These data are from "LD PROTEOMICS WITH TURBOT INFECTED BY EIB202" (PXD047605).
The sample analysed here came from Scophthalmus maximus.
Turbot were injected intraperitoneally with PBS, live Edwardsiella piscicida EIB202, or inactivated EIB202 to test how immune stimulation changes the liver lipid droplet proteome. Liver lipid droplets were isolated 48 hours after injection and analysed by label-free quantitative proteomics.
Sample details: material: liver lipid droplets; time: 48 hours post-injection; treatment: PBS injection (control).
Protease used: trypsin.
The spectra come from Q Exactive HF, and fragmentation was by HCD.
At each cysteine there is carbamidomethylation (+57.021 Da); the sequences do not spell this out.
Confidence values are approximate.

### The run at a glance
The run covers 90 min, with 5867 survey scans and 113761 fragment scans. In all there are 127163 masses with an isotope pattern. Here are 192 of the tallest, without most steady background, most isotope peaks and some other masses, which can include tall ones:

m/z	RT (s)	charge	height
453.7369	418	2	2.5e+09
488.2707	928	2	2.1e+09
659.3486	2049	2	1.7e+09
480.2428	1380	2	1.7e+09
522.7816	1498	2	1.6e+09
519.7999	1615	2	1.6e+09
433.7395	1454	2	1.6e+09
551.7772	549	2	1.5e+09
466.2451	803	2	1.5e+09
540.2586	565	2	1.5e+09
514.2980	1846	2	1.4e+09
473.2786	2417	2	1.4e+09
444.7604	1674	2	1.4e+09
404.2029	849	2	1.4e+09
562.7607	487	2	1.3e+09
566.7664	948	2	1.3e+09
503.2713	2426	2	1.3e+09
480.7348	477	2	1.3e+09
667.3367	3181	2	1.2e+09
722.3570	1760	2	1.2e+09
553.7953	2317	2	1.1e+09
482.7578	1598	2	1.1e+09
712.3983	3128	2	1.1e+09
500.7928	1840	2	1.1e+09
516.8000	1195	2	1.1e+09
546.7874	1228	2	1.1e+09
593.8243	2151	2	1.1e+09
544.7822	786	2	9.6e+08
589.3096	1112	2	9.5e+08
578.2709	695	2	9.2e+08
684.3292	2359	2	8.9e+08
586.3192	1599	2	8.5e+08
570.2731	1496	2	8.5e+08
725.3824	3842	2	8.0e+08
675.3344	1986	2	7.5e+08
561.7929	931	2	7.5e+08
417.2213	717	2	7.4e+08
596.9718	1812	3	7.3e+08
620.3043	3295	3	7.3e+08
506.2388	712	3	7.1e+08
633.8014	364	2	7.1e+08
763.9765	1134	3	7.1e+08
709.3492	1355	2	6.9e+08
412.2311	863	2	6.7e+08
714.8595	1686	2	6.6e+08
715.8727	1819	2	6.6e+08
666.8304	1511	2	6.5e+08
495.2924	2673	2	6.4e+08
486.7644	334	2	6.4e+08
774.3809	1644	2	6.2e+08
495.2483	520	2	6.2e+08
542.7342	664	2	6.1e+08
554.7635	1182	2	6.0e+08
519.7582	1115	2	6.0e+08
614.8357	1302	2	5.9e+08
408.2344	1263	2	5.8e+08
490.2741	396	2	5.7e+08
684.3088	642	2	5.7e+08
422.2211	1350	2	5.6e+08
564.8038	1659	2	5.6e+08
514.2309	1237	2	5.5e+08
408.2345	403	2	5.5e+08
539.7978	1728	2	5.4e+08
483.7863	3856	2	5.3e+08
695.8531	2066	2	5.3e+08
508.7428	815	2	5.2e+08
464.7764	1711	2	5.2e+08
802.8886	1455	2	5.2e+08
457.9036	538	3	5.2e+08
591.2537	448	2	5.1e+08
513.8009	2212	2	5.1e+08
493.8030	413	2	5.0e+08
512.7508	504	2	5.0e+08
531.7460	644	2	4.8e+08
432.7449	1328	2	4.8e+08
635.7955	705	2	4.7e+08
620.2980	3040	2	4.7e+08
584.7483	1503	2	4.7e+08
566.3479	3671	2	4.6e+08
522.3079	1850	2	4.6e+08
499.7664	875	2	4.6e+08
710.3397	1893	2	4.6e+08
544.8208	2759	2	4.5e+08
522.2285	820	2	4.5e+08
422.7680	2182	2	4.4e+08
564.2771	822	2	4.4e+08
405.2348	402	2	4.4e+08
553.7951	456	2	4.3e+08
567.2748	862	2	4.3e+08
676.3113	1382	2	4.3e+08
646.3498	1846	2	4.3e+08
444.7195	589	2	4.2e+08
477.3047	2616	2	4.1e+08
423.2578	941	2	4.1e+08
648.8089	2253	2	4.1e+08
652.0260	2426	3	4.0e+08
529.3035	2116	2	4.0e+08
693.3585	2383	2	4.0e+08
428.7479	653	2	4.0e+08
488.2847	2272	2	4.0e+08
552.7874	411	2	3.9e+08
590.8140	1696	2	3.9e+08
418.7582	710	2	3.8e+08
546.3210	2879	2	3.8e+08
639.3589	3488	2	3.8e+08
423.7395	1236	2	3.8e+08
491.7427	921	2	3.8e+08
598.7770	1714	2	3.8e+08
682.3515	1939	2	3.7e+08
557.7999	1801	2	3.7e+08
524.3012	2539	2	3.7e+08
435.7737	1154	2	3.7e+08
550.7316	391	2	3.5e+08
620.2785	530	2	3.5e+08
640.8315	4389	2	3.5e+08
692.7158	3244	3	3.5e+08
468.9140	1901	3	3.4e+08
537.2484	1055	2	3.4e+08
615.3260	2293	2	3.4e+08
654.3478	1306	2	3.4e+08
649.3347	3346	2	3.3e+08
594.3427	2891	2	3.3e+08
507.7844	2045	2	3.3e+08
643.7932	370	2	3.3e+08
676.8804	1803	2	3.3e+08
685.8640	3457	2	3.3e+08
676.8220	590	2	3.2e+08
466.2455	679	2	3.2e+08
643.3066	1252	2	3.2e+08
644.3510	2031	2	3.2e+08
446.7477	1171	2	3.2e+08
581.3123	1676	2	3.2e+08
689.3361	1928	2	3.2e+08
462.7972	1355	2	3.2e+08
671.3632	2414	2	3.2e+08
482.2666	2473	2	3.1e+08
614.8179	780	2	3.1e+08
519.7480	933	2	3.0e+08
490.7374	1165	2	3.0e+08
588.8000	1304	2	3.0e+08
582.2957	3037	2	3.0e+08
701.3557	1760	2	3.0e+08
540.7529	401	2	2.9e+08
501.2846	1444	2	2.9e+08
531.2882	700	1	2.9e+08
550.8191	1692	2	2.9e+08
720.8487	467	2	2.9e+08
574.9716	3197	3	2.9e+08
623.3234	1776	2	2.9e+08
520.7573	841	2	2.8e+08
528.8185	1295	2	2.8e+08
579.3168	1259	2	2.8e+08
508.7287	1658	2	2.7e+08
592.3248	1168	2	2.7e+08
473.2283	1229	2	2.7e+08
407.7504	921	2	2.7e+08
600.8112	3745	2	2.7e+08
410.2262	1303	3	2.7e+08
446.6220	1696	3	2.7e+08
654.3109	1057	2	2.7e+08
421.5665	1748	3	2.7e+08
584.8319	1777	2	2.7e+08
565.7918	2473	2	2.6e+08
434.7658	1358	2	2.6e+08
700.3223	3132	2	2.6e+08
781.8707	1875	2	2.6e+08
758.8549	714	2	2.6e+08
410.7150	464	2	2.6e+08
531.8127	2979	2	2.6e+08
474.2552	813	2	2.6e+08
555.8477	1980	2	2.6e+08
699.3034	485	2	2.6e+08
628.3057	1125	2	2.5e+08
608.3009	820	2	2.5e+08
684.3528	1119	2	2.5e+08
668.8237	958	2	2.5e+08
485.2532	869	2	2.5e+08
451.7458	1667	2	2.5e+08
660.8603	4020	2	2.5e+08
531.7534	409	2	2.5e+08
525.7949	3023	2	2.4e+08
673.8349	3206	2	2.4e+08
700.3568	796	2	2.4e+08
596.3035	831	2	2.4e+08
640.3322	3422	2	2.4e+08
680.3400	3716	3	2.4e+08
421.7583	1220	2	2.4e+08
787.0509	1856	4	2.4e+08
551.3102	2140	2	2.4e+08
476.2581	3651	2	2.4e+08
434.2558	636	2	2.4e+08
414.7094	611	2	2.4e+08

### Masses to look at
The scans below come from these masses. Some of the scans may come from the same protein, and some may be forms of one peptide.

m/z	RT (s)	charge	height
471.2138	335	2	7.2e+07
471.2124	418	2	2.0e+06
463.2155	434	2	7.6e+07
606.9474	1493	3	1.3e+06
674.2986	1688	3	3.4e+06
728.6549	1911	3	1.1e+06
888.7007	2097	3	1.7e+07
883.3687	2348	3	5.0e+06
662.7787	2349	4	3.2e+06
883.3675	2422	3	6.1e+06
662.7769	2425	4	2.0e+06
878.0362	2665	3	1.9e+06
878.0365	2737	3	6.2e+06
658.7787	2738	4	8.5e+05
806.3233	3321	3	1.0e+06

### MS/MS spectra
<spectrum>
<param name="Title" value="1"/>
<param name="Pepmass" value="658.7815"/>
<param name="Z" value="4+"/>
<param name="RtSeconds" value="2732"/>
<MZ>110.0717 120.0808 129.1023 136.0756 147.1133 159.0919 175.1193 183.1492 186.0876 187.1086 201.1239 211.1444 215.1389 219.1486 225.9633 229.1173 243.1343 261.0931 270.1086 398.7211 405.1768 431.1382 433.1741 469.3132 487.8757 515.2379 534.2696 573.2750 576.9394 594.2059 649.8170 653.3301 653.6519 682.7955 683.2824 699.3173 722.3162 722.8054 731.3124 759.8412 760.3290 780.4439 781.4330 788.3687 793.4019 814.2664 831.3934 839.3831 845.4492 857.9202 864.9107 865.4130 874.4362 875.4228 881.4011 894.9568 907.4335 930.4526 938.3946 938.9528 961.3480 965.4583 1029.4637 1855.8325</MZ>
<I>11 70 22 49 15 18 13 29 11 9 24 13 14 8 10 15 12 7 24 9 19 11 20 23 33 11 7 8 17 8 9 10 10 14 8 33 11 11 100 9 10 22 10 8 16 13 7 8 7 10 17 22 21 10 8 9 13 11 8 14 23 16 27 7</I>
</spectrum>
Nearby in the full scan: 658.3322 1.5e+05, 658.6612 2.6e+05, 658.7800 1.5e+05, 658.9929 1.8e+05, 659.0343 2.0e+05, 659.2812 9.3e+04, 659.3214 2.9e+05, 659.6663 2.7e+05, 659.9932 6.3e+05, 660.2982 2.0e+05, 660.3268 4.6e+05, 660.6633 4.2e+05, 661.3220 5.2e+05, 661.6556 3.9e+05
Annotated peaks:
ion	m/z
y1	147.1133
y8	1029.4637
y8(2+)	515.2379
y11(2+)	682.7955
y12(2+)	731.3124
y12(3+)	487.8757
b2	261.0931
b7	814.2664
b8	961.3480
y1-18	129.1023
y8-64	965.4583
y12-64(2+)	699.3173
y12-18(2+)	722.3162
y12-17(2+)	722.8054
b4-18	431.1382
b5-18	594.2059
int(PGD)	270.1086
int(PGDY)	433.1741
immonium H	110.0717
immonium F	120.0808
immonium Y	136.0756
Peptide: EMMGYSDFPIPGDYPNYM[+15.9949]HHSK - 90%
From: Flavin-containing monooxygenase (SMAX5B_017607, A0A2U9C3Z0)

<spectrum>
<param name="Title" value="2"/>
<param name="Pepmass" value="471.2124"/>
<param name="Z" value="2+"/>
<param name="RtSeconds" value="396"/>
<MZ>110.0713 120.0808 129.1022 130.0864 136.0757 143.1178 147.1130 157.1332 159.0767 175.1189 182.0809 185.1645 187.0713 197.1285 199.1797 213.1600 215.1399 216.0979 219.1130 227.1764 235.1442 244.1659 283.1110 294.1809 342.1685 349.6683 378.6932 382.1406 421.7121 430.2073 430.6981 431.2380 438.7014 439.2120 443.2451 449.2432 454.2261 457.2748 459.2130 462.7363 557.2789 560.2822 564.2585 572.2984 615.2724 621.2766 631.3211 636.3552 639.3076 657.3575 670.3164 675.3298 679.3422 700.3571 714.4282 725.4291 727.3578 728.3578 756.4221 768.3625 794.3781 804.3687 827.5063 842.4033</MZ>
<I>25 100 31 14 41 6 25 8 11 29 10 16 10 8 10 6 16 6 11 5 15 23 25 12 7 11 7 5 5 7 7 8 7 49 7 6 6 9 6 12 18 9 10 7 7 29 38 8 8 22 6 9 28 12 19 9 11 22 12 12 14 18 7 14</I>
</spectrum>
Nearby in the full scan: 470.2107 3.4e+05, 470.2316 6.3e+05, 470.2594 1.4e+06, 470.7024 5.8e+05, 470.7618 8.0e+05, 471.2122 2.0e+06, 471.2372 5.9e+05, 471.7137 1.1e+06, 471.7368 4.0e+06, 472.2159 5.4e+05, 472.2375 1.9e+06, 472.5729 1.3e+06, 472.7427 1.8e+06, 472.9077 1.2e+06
Annotated peaks:
ion	m/z
y1	147.1130
y2	294.1809
y3	431.2380
y4	560.2822
y5	631.3211
y6	794.3781
b3	382.1406
y1-18	129.1022
y1-17	130.0864
a2	283.1110
precursor-64(2+)	439.2120
immonium H	110.0713
immonium F	120.0808
immonium Y	136.0757
Peptide: M[+15.9949]YAEHFK - 99%
From: Flavin-containing monooxygenase (SMAX5B_017607, A0A2U9C3Z0)

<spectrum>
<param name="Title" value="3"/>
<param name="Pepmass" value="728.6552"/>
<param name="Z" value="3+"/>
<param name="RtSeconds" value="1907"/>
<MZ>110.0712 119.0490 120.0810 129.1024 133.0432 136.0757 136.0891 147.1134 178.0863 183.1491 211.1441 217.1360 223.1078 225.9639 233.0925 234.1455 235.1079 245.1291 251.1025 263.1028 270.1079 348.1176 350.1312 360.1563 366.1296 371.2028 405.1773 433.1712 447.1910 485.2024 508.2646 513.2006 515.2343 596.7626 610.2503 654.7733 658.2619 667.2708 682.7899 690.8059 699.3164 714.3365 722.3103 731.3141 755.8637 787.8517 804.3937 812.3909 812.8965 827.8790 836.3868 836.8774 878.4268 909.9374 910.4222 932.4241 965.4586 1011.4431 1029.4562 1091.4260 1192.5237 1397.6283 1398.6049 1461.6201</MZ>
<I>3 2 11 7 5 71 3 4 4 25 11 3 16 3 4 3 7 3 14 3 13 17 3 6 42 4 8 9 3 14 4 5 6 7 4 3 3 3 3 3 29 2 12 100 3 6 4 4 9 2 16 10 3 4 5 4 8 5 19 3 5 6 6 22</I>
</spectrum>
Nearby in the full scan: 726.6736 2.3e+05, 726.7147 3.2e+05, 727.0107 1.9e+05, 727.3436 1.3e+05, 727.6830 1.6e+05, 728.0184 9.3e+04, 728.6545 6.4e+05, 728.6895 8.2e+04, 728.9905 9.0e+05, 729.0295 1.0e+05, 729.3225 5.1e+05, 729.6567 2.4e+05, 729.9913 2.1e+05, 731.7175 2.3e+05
Against scan 1, this peptide measures about 448.15 Da lighter. The peaks in common include scan 1's y1, y8, y8(2+), y11(2+) and y12(2+). Moved by the same mass: scan 1's b8 to 513.2006 (b4 here).
Annotated peaks:
ion	m/z
y1	147.1134
y2	234.1455
y3	371.2028
y4	508.2646
y8	1029.4562
y8(2+)	515.2343
y9	1192.5237
y9(2+)	596.7626
y11(2+)	682.7899
y12	1461.6201
y12(2+)	731.3141
y13(2+)	787.8517
y14(2+)	836.3868
b2	251.1025
b3	366.1296
b4	513.2006
b5	610.2503
y1-18	129.1024
y8-64	965.4586
y8-18	1011.4431
y12-64	1397.6283
y12-64(2+)	699.3164
y12-18(2+)	722.3103
y14-17(2+)	827.8790
b2-18	233.0925
b3-18	348.1176
a2	223.1078
a4	485.2024
int(PI-28)	183.1491
int(PI)	211.1441
int(DF-28)	235.1079
int(FP)	245.1291
int(DF)	263.1028
int(PGD)	270.1079
int(DFP)	360.1563
int(PGDY)	433.1712
int(SDFP)	447.1910
immonium H	110.0712
immonium F	120.0810
immonium Y	136.0757
Peptide: YSDFPIPGDYPNYM[+15.9949]HHSK - 98%
From: Flavin-containing monooxygenase (SMAX5B_017607, A0A2U9C3Z0)

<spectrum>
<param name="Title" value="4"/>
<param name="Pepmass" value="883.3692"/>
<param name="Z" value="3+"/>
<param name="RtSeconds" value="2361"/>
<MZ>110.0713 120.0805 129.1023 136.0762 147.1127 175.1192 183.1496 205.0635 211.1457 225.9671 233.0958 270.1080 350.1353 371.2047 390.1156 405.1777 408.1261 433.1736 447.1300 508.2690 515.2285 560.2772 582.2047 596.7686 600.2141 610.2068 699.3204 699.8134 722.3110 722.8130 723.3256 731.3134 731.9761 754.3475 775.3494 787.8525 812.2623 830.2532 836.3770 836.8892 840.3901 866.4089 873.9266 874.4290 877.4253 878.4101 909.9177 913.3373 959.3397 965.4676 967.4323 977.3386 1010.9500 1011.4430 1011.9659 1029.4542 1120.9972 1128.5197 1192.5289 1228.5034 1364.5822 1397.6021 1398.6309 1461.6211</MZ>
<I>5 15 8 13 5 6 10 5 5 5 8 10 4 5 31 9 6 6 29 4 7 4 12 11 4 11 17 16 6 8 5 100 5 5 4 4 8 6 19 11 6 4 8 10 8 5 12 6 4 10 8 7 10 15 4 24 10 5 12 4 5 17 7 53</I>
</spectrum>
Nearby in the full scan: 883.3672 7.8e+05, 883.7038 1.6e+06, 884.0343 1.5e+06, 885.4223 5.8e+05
Against scan 1, the neutral mass is about 15.99 Da heavier. Recurring here: that scan's y1, y8, y8(2+) and y12(2+). Shifted by that mass: scan 1's b7 to 830.2532, b8 to 977.3386.
Annotated peaks:
ion	m/z
y1	147.1127
y3	371.2047
y4	508.2690
y8	1029.4542
y8(2+)	515.2285
y9	1192.5289
y9(2+)	596.7686
y11	1364.5822
y12	1461.6211
y12(2+)	731.3134
y13(2+)	787.8525
y14(2+)	836.3770
y15(2+)	909.9177
y16(2+)	967.4323
y17(2+)	1010.9500
y19(2+)	1120.9972
b3	408.1261
b7	830.2532
b8	977.3386
y1-18	129.1023
y8-18	1011.4430
y9-64	1128.5197
y12-64(2+)	699.3204
y12-18(2+)	722.3110
y12-17(2+)	722.8130
b3-18	390.1156
b4-18	447.1300
b5-18	610.2068
b7-18	812.2623
b8-64	913.3373
b8-18	959.3397
a2	233.0958
int(PI-28)	183.1496
int(M[+15.9949]G)	205.0635
int(PI)	211.1457
int(PGD)	270.1080
int(SDF)	350.1353
int(PGDY)	433.1736
immonium H	110.0713
immonium F	120.0805
immonium Y	136.0762
Peptide: EMM[+15.9949]GYSDFPIPGDYPNYM[+15.9949]HHSK - 75%; else EM[+15.9949]MGYSDFPIPGDYPNYM[+15.9949]HHSK - 25%
From: Flavin-containing monooxygenase (SMAX5B_017607, A0A2U9C3Z0)

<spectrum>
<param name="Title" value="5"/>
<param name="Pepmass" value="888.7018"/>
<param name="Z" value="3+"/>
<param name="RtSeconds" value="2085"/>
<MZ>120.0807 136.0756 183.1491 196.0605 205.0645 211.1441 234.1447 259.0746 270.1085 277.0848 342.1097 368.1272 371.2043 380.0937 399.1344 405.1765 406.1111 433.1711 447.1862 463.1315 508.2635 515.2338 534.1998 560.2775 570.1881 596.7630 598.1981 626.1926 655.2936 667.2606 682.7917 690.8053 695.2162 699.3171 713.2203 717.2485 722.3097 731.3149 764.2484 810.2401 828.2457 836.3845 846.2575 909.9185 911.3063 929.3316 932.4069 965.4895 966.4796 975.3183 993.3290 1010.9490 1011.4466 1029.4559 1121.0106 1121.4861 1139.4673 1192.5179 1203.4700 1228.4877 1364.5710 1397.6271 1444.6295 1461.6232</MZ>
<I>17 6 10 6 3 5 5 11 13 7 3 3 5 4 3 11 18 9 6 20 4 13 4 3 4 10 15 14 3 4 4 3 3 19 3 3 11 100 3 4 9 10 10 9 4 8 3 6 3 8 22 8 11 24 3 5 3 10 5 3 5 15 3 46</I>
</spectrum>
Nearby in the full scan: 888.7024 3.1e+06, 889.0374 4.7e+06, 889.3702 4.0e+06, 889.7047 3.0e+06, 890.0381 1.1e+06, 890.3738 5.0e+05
Against scan 1, the neutral mass is about 31.99 Da heavier. Shared peaks include that scan's y8, y8(2+), y11(2+) and y12(2+). Moved by the same mass: scan 1's b7 to 846.2575, b8 to 993.3290.
Annotated peaks:
ion	m/z
y2	234.1447
y3	371.2043
y4	508.2635
y5	655.2936
y7	932.4069
y8	1029.4559
y8(2+)	515.2338
y9	1192.5179
y9(2+)	596.7630
y11	1364.5710
y11(2+)	682.7917
y12	1461.6232
y12(2+)	731.3149
y14(2+)	836.3845
y15(2+)	909.9185
y17(2+)	1010.9490
b7	846.2575
b8	993.3290
b10	1203.4700
y8-18	1011.4466
y12-64	1397.6271
y12-64(2+)	699.3171
y12-18(2+)	722.3097
b3-18	406.1111
b4-18	463.1315
b5-18	626.1926
b6-18	713.2203
b7-18	828.2457
b8-18	975.3183
int(PI-28)	183.1491
int(PI)	211.1441
int(PGD)	270.1085
int(PGDY)	433.1711
int(SDFP)	447.1862
immonium F	120.0807
immonium Y	136.0756
Peptide: EMM[+31.9898]GYSDFPIPGDYPNYM[+15.9949]HHSK - 60%; else EM[+31.9898]MGYSDFPIPGDYPNYM[+15.9949]HHSK - 30%
From: Flavin-containing monooxygenase (SMAX5B_017607, A0A2U9C3Z0)

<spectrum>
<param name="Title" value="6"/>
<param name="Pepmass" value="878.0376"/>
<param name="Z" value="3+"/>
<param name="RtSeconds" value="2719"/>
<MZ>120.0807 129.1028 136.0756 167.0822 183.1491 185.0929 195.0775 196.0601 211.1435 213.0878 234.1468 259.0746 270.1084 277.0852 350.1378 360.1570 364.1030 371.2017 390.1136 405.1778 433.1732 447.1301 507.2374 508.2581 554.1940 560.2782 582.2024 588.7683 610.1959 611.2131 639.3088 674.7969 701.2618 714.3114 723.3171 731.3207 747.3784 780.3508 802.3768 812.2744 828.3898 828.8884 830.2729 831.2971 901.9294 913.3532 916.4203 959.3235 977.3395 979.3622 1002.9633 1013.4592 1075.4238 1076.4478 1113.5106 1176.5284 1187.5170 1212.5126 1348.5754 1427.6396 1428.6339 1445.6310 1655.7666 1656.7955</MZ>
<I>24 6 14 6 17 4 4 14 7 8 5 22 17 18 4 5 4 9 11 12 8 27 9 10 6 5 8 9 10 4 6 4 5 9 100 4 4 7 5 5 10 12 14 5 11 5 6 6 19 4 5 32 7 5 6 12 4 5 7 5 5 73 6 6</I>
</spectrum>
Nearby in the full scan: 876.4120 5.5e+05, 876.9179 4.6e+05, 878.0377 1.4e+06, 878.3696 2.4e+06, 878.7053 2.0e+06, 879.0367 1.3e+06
Against scan 3, the neutral mass is about 448.15 Da heavier. Shared peaks include that scan's y2, y3 and y4.
Annotated peaks:
ion	m/z
y2	234.1468
y3	371.2017
y4	508.2581
y5	639.3088
y6	802.3768
y7	916.4203
y8	1013.4592
y8(2+)	507.2374
y9	1176.5284
y9(2+)	588.7683
y11	1348.5754
y11(2+)	674.7969
y12	1445.6310
y12(2+)	723.3171
y14	1655.7666
y14(2+)	828.3898
y15(2+)	901.9294
y17(2+)	1002.9633
b2	277.0852
b7	830.2729
b8	977.3395
y1-18	129.1028
y12-18	1427.6396
y12-18(2+)	714.3114
b2-64	213.0878
b2-18	259.0746
b3-18	390.1136
b4-18	447.1301
b5-18	610.1959
b7-18	812.2744
b8-18	959.3235
int(PI-28)	183.1491
int(PI)	211.1435
int(PGD)	270.1084
int(SDF)	350.1378
int(DFP)	360.1570
int(PGDY)	433.1732
immonium F	120.0807
immonium Y	136.0756
y14(2+)+i	828.8884
y12-18+i	1428.6339
Peptide: EM[+15.9949]MGYSDFPIPGDYPNYMHHSK - 99%
From: Flavin-containing monooxygenase (SMAX5B_017607, A0A2U9C3Z0)

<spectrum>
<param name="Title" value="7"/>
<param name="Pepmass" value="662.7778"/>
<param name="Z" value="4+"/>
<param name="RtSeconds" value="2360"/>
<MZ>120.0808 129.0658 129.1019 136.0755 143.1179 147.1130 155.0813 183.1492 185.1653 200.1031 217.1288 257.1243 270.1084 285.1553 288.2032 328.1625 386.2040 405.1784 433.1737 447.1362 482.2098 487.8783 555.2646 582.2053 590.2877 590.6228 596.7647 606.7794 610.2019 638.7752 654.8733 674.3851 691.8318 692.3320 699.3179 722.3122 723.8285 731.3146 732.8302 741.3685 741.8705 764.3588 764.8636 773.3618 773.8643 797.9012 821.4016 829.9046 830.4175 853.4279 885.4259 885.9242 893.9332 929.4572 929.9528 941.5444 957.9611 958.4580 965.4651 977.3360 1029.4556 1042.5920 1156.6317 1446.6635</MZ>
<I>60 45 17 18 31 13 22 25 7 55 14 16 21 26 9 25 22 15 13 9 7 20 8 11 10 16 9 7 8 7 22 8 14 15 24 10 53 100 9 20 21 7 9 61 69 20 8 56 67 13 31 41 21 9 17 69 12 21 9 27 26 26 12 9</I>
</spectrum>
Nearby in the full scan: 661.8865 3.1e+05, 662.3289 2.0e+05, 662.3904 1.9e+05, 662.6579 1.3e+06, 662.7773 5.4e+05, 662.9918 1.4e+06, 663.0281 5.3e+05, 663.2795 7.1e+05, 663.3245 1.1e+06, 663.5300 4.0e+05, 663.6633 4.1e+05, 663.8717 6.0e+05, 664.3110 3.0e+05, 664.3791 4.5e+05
Annotated peaks:
ion	m/z
y1	147.1130
y8	1029.4556
y9(2+)	596.7647
y12(2+)	731.3146
y12(3+)	487.8783
b8	977.3360
y1-18	129.1019
y8-64	965.4651
y12-64(2+)	699.3179
y12-18(2+)	722.3122
b4-18	447.1362
b5-18	610.2019
immonium F	120.0808
immonium Y	136.0755
Peptide: EMM[+15.9949]GYSDFPIPGDYPNYM[+15.9949]HHSK - 35%; else EM[+15.9949]MGYSDFPIPGDYPNYM[+15.9949]HHSK - 20%
From: Flavin-containing monooxygenase (SMAX5B_017607, A0A2U9C3Z0), if the peptide is right

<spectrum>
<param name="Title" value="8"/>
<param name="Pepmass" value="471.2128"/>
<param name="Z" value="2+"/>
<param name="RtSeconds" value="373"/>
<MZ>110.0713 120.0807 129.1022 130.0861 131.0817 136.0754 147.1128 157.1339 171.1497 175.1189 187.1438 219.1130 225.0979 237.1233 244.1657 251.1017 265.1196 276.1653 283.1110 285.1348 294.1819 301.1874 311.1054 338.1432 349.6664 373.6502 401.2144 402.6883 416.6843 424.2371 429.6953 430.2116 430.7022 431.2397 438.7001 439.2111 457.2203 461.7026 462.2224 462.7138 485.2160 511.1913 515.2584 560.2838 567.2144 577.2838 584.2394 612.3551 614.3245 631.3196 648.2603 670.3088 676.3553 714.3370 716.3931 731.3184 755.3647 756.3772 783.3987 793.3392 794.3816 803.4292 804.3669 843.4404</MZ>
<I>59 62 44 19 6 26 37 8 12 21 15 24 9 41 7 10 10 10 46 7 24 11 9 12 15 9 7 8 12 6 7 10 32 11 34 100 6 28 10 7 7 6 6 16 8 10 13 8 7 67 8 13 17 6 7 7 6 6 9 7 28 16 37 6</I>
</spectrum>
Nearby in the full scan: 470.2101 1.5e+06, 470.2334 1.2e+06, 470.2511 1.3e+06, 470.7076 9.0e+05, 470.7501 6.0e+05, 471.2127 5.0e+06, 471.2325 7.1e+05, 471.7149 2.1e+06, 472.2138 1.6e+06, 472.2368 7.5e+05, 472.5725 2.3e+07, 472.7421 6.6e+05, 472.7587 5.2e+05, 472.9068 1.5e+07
The same precursor as scan 2 and at about the same time. Recurring here: scan 2's y1, y2, y3, y4, y5 and y6.
Annotated peaks:
ion	m/z
y1	147.1128
y2	294.1819
y3	431.2397
y4	560.2838
y5	631.3196
y6	794.3816
b2	311.1054
b4	511.1913
y1-18	129.1022
y1-17	130.0861
b6-64	731.3184
a2	283.1110
precursor-64(2+)	439.2111
int(AEH)	338.1432
int(AEHF)	485.2160
immonium H	110.0713
immonium F	120.0807
immonium Y	136.0754
Peptide: M[+15.9949]YAEHFK - 99%
From: Flavin-containing monooxygenase (SMAX5B_017607, A0A2U9C3Z0)

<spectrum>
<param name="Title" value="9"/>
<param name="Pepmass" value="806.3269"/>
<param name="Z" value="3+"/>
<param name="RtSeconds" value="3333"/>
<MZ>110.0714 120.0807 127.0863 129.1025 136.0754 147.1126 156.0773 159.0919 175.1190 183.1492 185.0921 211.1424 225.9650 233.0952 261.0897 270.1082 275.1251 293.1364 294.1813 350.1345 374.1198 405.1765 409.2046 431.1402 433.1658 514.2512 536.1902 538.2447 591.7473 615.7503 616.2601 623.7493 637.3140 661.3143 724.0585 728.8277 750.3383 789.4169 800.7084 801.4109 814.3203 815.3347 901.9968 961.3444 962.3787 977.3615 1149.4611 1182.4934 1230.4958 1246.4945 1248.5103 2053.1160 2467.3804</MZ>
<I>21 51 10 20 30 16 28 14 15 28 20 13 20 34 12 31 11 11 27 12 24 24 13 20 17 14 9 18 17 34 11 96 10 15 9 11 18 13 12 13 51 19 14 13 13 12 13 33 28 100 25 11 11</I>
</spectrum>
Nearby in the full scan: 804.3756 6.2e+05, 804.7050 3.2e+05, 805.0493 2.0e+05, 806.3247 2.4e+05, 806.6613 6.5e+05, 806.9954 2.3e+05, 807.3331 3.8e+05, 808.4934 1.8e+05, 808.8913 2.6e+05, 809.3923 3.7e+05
Against scan 1, this peptide measures about 215.14 Da lighter. Shared peaks include that scan's b2 and b8. Shifted by that mass, divided by the ion's charge: that scan's y8 to 814.3203 (y6 here), y12(2+) to 623.7493 (y10(2+) here).
Annotated peaks:
ion	m/z
y1	156.0773
y2	293.1364
y6	814.3203
y9	1149.4611
y10	1246.4945
y10(2+)	623.7493
y12(2+)	728.8277
b2	261.0897
b8	961.3444
y2-18	275.1251
y6-64	750.3383
y10-64	1182.4934
b3-18	374.1198
b4-18	431.1402
a2	233.0952
int(PI-28)	183.1492
int(PI)	211.1424
int(PGD)	270.1082
int(SDF)	350.1345
immonium H	110.0714
immonium F	120.0807
immonium Y	136.0754
Peptide: EMMGYSDFPIPGDYPNYM[+15.9949]HH - 85%
From: Flavin-containing monooxygenase (SMAX5B_017607, A0A2U9C3Z0)

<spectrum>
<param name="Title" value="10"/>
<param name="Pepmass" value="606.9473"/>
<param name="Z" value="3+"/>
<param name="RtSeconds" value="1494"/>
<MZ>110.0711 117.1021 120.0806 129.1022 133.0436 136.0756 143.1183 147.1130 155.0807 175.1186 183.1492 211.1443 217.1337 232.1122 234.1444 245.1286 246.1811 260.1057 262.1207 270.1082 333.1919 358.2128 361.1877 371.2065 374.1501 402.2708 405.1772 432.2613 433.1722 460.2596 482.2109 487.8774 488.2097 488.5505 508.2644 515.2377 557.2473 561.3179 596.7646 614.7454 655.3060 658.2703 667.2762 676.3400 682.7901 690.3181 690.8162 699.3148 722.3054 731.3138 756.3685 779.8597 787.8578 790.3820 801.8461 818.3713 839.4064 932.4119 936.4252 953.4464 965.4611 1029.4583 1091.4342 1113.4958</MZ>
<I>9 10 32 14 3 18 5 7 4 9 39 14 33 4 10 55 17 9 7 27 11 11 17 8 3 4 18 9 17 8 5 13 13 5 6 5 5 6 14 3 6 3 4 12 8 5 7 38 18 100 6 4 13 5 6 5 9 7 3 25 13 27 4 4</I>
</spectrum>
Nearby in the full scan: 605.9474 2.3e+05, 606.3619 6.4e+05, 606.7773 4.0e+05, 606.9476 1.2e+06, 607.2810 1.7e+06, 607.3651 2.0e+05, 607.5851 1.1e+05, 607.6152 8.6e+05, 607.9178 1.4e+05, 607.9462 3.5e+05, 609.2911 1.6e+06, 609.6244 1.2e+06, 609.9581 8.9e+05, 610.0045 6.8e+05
Against scan 3, the neutral mass is about 365.12 Da lighter. Recurring here: that scan's y3, y4, y8, y8(2+), y9(2+), y11(2+), y12(2+) and y13(2+). Moved by the same mass: that scan's b5 to 245.1286 (b2 here).
Annotated peaks:
ion	m/z
y1	147.1130
y2	234.1444
y3	371.2065
y4	508.2644
y5	655.3060
y6	818.3713
y7	932.4119
y8	1029.4583
y8(2+)	515.2377
y9(2+)	596.7646
y11(2+)	682.7901
y12(2+)	731.3138
y12(3+)	487.8774
y13(2+)	787.8578
b2	245.1286
b3	358.2128
b7	790.3820
y1-18	129.1022
y8-64	965.4611
y12-64(2+)	699.3148
y12-18(2+)	722.3054
a2	217.1337
int(PG)	155.0807
int(PI-28)	183.1492
int(PI)	211.1443
int(PGD)	270.1082
int(PGDY)	433.1722
immonium H	110.0711
immonium F	120.0806
immonium Y	136.0756
y12(3+)+i	488.2097
Peptide: FPIPGDYPNYM[+15.9949]HHSK - 99%
From: Flavin-containing monooxygenase (SMAX5B_017607, A0A2U9C3Z0)

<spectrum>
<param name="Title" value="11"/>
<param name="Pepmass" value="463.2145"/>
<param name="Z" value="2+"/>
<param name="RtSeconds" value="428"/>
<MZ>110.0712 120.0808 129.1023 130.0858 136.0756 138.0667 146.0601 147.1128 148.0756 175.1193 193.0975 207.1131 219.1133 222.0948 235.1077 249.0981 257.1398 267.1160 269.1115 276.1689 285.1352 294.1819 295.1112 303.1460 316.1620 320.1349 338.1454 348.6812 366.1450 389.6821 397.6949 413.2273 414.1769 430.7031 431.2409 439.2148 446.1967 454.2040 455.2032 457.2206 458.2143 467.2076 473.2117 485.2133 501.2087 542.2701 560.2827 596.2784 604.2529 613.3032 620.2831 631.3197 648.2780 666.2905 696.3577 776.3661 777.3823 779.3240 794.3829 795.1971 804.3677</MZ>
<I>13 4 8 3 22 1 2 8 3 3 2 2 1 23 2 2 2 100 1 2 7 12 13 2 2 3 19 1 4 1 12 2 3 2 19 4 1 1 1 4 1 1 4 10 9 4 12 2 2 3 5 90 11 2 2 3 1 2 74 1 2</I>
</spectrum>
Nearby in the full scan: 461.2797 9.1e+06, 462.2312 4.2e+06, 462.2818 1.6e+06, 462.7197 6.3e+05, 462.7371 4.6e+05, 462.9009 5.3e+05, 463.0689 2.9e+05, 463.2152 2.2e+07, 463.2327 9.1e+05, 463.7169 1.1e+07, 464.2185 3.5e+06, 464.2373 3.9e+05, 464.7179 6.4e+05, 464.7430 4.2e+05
Against scan 2, the neutral mass is about 16.00 Da lighter. Shared peaks include scan 2's y1, y2, y3, y4, y5 and y6. Shifted by that mass: that scan's b3 to 366.1450.
Annotated peaks:
ion	m/z
y1	147.1128
y2	294.1819
y3	431.2409
y4	560.2827
y5	631.3197
y5(2+)	316.1620
y6	794.3829
y6(2+)	397.6949
b2	295.1112
b3	366.1450
b6	779.3240
y1-18	129.1023
y1-17	130.0858
y2-18	276.1689
y3-18	413.2273
y4-18	542.2701
y5-18	613.3032
y6-18	776.3661
a2	267.1160
int(YA-28)	207.1131
int(YA)	235.1077
int(HF-28)	257.1398
int(HF)	285.1352
int(AEH-18)	320.1349
int(AEH)	338.1454
int(EHF)	414.1769
int(AEHF)	485.2133
int(YAEH)	501.2087
immonium H	110.0712
immonium F	120.0808
immonium Y	136.0756
Peptide: MYAEHFK - 99%
From: Flavin-containing monooxygenase (SMAX5B_017607, A0A2U9C3Z0)

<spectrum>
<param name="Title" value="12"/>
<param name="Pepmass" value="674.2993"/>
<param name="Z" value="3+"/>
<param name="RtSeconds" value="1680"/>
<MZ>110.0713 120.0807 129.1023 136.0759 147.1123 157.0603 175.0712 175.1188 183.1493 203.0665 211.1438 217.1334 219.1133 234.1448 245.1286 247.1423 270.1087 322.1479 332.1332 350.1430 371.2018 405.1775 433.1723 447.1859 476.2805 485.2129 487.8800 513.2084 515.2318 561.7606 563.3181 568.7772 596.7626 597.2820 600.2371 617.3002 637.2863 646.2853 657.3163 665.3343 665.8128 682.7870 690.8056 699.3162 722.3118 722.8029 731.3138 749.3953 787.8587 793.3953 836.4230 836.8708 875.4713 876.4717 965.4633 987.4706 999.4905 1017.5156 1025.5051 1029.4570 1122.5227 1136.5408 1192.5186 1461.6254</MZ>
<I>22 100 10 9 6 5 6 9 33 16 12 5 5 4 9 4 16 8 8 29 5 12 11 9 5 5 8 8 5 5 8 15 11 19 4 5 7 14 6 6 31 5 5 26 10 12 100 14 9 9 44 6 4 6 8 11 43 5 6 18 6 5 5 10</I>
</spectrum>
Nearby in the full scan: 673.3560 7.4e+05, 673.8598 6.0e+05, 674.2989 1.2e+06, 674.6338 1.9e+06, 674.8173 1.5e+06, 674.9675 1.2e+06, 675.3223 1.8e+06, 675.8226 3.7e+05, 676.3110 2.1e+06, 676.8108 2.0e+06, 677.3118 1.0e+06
Against scan 3, the neutral mass is about 163.07 Da lighter. Recurring here: that scan's y8, y8(2+), y9, y9(2+), y11(2+), y12, y12(2+) and y13(2+). Shifted by that mass: that scan's b3 to 203.0665 (b2 here), b5 to 447.1859 (b4 here).
Annotated peaks:
ion	m/z
y1	147.1123
y2	234.1448
y3	371.2018
y8	1029.4570
y8(2+)	515.2318
y9	1192.5186
y9(2+)	596.7626
y11(2+)	682.7870
y12	1461.6254
y12(2+)	731.3138
y13(2+)	787.8587
b2	203.0665
b4	447.1859
b6	657.3163
y1-18	129.1023
y5-18	637.2863
y8-64	965.4633
y12-64(2+)	699.3162
y12-18(2+)	722.3118
y12-17(2+)	722.8029
a2	175.0712
int(PI-28)	183.1493
int(PI)	211.1438
int(FP-28)	217.1334
int(FP)	245.1286
int(PGD)	270.1087
int(PGDY)	433.1723
immonium H	110.0713
immonium F	120.0807
immonium Y	136.0759
Peptide: SDFPIPGDYPNYM[+15.9949]HHSK - 98%
From: Flavin-containing monooxygenase (SMAX5B_017607, A0A2U9C3Z0)

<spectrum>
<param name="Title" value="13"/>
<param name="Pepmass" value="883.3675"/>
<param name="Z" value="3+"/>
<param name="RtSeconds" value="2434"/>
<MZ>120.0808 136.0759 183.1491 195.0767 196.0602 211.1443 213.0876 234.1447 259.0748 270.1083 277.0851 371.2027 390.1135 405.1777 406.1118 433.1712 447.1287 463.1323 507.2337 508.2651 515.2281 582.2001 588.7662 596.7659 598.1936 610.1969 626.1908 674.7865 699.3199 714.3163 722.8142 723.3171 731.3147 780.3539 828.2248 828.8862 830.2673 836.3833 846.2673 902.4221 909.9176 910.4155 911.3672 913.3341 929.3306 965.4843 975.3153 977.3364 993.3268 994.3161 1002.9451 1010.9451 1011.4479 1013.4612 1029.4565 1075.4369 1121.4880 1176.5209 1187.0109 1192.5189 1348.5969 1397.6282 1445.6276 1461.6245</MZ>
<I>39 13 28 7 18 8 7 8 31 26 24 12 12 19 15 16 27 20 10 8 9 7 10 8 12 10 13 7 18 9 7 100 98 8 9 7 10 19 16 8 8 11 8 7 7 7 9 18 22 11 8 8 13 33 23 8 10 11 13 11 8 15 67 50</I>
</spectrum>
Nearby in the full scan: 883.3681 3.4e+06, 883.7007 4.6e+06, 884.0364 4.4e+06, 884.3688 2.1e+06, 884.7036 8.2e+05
Compared with scan 1, the neutral mass is about 15.98 Da heavier. Shared peaks include that scan's y8, y8(2+) and y12(2+). Shifted by that mass: scan 1's b2 to 277.0851, b7 to 830.2673, b8 to 977.3364.
Annotated peaks:
ion	m/z
y2	234.1447
y3	371.2027
y4	508.2651
y8	1029.4565
y8(2+)	515.2281
y9	1192.5189
y9(2+)	596.7659
y12	1461.6245
y12(2+)	731.3147
y14(2+)	836.3833
y15(2+)	909.9176
y17(2+)	1010.9451
b2	277.0851
b7	830.2673
b8	977.3364
y8-18	1011.4479
y12-64	1397.6282
y12-64(2+)	699.3199
b2-64	213.0876
b2-18	259.0748
b3-18	390.1135
b5-18	610.1969
b8-64	913.3341
int(PI-28)	183.1491
int(PI)	211.1443
int(PGD)	270.1083
int(PGDY)	433.1712
immonium F	120.0808
immonium Y	136.0759
y15(2+)+i	910.4155
Peptide: EM[+15.9949]MGYSDFPIPGDYPNYM[+15.9949]HHSK - 85%
From: Flavin-containing monooxygenase (SMAX5B_017607, A0A2U9C3Z0)

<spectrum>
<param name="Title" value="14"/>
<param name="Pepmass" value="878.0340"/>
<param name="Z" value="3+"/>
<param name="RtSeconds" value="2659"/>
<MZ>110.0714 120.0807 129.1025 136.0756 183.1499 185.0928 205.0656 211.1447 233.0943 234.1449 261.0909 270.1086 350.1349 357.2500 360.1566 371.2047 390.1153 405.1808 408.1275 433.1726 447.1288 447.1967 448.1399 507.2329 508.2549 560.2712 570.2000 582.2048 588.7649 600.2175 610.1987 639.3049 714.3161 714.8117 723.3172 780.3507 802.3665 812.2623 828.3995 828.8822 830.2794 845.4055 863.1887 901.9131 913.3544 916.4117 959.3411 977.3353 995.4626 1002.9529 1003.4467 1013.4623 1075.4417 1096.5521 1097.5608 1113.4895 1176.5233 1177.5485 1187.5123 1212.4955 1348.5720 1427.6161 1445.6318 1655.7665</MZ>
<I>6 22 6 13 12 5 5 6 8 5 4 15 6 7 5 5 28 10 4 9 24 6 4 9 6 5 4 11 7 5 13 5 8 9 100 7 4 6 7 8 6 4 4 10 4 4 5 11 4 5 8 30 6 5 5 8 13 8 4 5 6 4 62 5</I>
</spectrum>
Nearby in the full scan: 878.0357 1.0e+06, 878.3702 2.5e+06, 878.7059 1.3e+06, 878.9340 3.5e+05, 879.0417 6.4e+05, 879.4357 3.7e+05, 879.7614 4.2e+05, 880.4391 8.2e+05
Same precursor as scan 6. A modification may sit on another residue here, which would move the fragments between the two sites. Recurring here: that scan's y9, y9(2+), y11, y12, y12(2+), y14, y15(2+) and y17(2+).
Annotated peaks:
ion	m/z
y2	234.1449
y3	371.2047
y4	508.2549
y5	639.3049
y6	802.3665
y7	916.4117
y8	1013.4623
y8(2+)	507.2329
y9	1176.5233
y9(2+)	588.7649
y11	1348.5720
y12	1445.6318
y12(2+)	723.3172
y14	1655.7665
y15(2+)	901.9131
y17(2+)	1002.9529
b2	261.0909
b3	408.1275
b7	830.2794
b8	977.3353
y1-18	129.1025
y8-18	995.4626
y12-18	1427.6161
y12-18(2+)	714.3161
y12-17(2+)	714.8117
b3-18	390.1153
b5-18	610.1987
b7-18	812.2623
b8-18	959.3411
a2	233.0943
int(PI-28)	183.1499
int(M[+15.9949]G)	205.0656
int(PI)	211.1447
int(PGD)	270.1086
int(SDF)	350.1349
int(DFP)	360.1566
int(PGDY)	433.1726
immonium H	110.0714
immonium F	120.0807
immonium Y	136.0756
y17(2+)+i	1003.4467
Peptide: EMM[+15.9949]GYSDFPIPGDYPNYMHHSK - 95%
From: Flavin-containing monooxygenase (SMAX5B_017607, A0A2U9C3Z0)

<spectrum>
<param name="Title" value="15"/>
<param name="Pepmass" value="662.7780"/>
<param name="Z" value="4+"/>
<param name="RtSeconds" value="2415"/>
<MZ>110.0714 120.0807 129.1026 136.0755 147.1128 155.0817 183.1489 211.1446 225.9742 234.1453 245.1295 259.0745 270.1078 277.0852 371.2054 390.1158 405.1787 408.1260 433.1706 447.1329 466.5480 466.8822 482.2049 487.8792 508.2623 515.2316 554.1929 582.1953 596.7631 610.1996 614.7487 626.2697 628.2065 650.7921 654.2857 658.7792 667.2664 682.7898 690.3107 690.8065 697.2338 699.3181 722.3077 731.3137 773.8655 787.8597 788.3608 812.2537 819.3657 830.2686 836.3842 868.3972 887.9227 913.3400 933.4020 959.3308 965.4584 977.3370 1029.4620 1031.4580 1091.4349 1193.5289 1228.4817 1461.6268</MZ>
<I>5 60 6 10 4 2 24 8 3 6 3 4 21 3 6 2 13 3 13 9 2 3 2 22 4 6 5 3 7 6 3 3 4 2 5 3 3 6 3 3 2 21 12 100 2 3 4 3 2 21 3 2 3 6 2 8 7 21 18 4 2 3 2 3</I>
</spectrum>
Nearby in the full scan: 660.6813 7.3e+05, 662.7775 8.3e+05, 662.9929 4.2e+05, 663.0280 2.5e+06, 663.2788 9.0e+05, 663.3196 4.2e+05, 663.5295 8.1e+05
The same neutral mass as scan 13, in a different charge state and at about the same time. Recurring here: that scan's y3, y4, y8, y8(2+), y9(2+), y12, y12(2+) and y14(2+).
Annotated peaks:
ion	m/z
y1	147.1128
y2	234.1453
y3	371.2054
y4	508.2623
y8	1029.4620
y8(2+)	515.2316
y9(2+)	596.7631
y10(2+)	654.2857
y11(2+)	682.7898
y12	1461.6268
y12(2+)	731.3137
y12(3+)	487.8792
y13(2+)	787.8597
y14(2+)	836.3842
b2	277.0852
b3	408.1260
b5	628.2065
b7	830.2686
b8	977.3370
y1-18	129.1026
y8-64	965.4584
y11-64(2+)	650.7921
y12-64(2+)	699.3181
y12-18(2+)	722.3077
b2-18	259.0745
b3-18	390.1158
b4-18	447.1329
b5-18	610.1996
b6-18	697.2338
b7-18	812.2537
b8-64	913.3400
b8-18	959.3308
int(PG)	155.0817
int(PI-28)	183.1489
int(PI)	211.1446
int(FP)	245.1295
int(PGD)	270.1078
int(PGDY)	433.1706
immonium H	110.0714
immonium F	120.0807
immonium Y	136.0755
y13(2+)+i	788.3608
Peptide: EM[+15.9949]MGYSDFPIPGDYPNYM[+15.9949]HHSK - 98%
From: Flavin-containing monooxygenase (SMAX5B_017607, A0A2U9C3Z0)

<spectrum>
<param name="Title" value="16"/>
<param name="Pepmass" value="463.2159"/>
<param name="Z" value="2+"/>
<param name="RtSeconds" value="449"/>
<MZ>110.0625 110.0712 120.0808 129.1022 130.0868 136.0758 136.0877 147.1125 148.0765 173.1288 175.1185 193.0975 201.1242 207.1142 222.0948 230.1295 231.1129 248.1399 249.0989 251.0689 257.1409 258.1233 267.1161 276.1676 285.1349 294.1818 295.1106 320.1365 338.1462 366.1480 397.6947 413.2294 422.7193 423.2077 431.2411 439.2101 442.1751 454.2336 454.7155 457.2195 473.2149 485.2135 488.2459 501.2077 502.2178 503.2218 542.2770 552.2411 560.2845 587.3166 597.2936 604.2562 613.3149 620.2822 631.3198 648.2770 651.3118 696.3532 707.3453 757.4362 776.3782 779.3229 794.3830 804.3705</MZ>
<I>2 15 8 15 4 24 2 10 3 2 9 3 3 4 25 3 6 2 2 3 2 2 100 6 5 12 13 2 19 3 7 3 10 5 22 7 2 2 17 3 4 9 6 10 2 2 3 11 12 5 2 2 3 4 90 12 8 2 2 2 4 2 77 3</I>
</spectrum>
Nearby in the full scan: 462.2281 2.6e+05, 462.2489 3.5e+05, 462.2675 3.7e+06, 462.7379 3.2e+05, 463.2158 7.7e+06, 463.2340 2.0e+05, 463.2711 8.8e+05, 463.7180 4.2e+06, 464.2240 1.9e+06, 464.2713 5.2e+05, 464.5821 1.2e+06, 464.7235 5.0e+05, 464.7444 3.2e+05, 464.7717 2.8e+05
The same precursor as scan 11 and at about the same time. The peaks in common include that scan's b6, y1, y2, y3, y4, y5, y6 and y6(2+).
Annotated peaks:
ion	m/z
y1	147.1125
y2	294.1818
y3	431.2411
y4	560.2845
y5	631.3198
y6	794.3830
y6(2+)	397.6947
b2	295.1106
b3	366.1480
b6	779.3229
y1-18	129.1022
y1-17	130.0868
y3-18	413.2294
y4-18	542.2770
y5-18	613.3149
y6-18	776.3782
a2	267.1161
int(HF-28)	257.1409
int(HF)	285.1349
int(AEH-18)	320.1365
int(AEH)	338.1462
int(AEHF)	485.2135
int(YAEH)	501.2077
immonium H	110.0712
immonium F	120.0808
immonium Y	136.0758
Peptide: MYAEHFK - 99%
From: Flavin-containing monooxygenase (SMAX5B_017607, A0A2U9C3Z0)

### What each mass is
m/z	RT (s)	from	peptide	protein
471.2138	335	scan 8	M[+15.9949]YAEHFK	Flavin-containing monooxygenase (A0A2U9C3Z0)
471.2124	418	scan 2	M[+15.9949]YAEHFK	Flavin-containing monooxygenase (A0A2U9C3Z0)
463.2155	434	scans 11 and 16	MYAEHFK	Flavin-containing monooxygenase (A0A2U9C3Z0)
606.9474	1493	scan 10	FPIPGDYPNYM[+15.9949]HHSK	Flavin-containing monooxygenase (A0A2U9C3Z0)
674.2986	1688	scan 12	SDFPIPGDYPNYM[+15.9949]HHSK	Flavin-containing monooxygenase (A0A2U9C3Z0)
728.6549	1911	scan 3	YSDFPIPGDYPNYM[+15.9949]HHSK	Flavin-containing monooxygenase (A0A2U9C3Z0)
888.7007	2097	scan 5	EMM[+31.9898]GYSDFPIPGDYPNYM[+15.9949]HHSK (site uncertain)	Flavin-containing monooxygenase (A0A2U9C3Z0)
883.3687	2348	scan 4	EMM[+15.9949]GYSDFPIPGDYPNYM[+15.9949]HHSK (site uncertain)	Flavin-containing monooxygenase (A0A2U9C3Z0)
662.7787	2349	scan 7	EMM[+15.9949]GYSDFPIPGDYPNYM[+15.9949]HHSK (only a guess)	Flavin-containing monooxygenase (A0A2U9C3Z0), if the peptide is right
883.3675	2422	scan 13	EM[+15.9949]MGYSDFPIPGDYPNYM[+15.9949]HHSK	Flavin-containing monooxygenase (A0A2U9C3Z0)
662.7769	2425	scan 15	EM[+15.9949]MGYSDFPIPGDYPNYM[+15.9949]HHSK	Flavin-containing monooxygenase (A0A2U9C3Z0)
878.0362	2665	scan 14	EMM[+15.9949]GYSDFPIPGDYPNYMHHSK	Flavin-containing monooxygenase (A0A2U9C3Z0)
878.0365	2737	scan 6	EM[+15.9949]MGYSDFPIPGDYPNYMHHSK	Flavin-containing monooxygenase (A0A2U9C3Z0)
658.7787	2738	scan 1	EMMGYSDFPIPGDYPNYM[+15.9949]HHSK	Flavin-containing monooxygenase (A0A2U9C3Z0)
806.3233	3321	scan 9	EMMGYSDFPIPGDYPNYM[+15.9949]HH	Flavin-containing monooxygenase (A0A2U9C3Z0)

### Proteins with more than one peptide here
- Scans 1, 2, 3, 4, 5, 6, 8, 9, 10, 11, 12, 13, 14, 15 and 16: 6 peptides of Flavin-containing monooxygenase (SMAX5B_017607, A0A2U9C3Z0). These scans cover residues 352-373 and 380-386 of its 840 residues. Scan 7 may belong here too.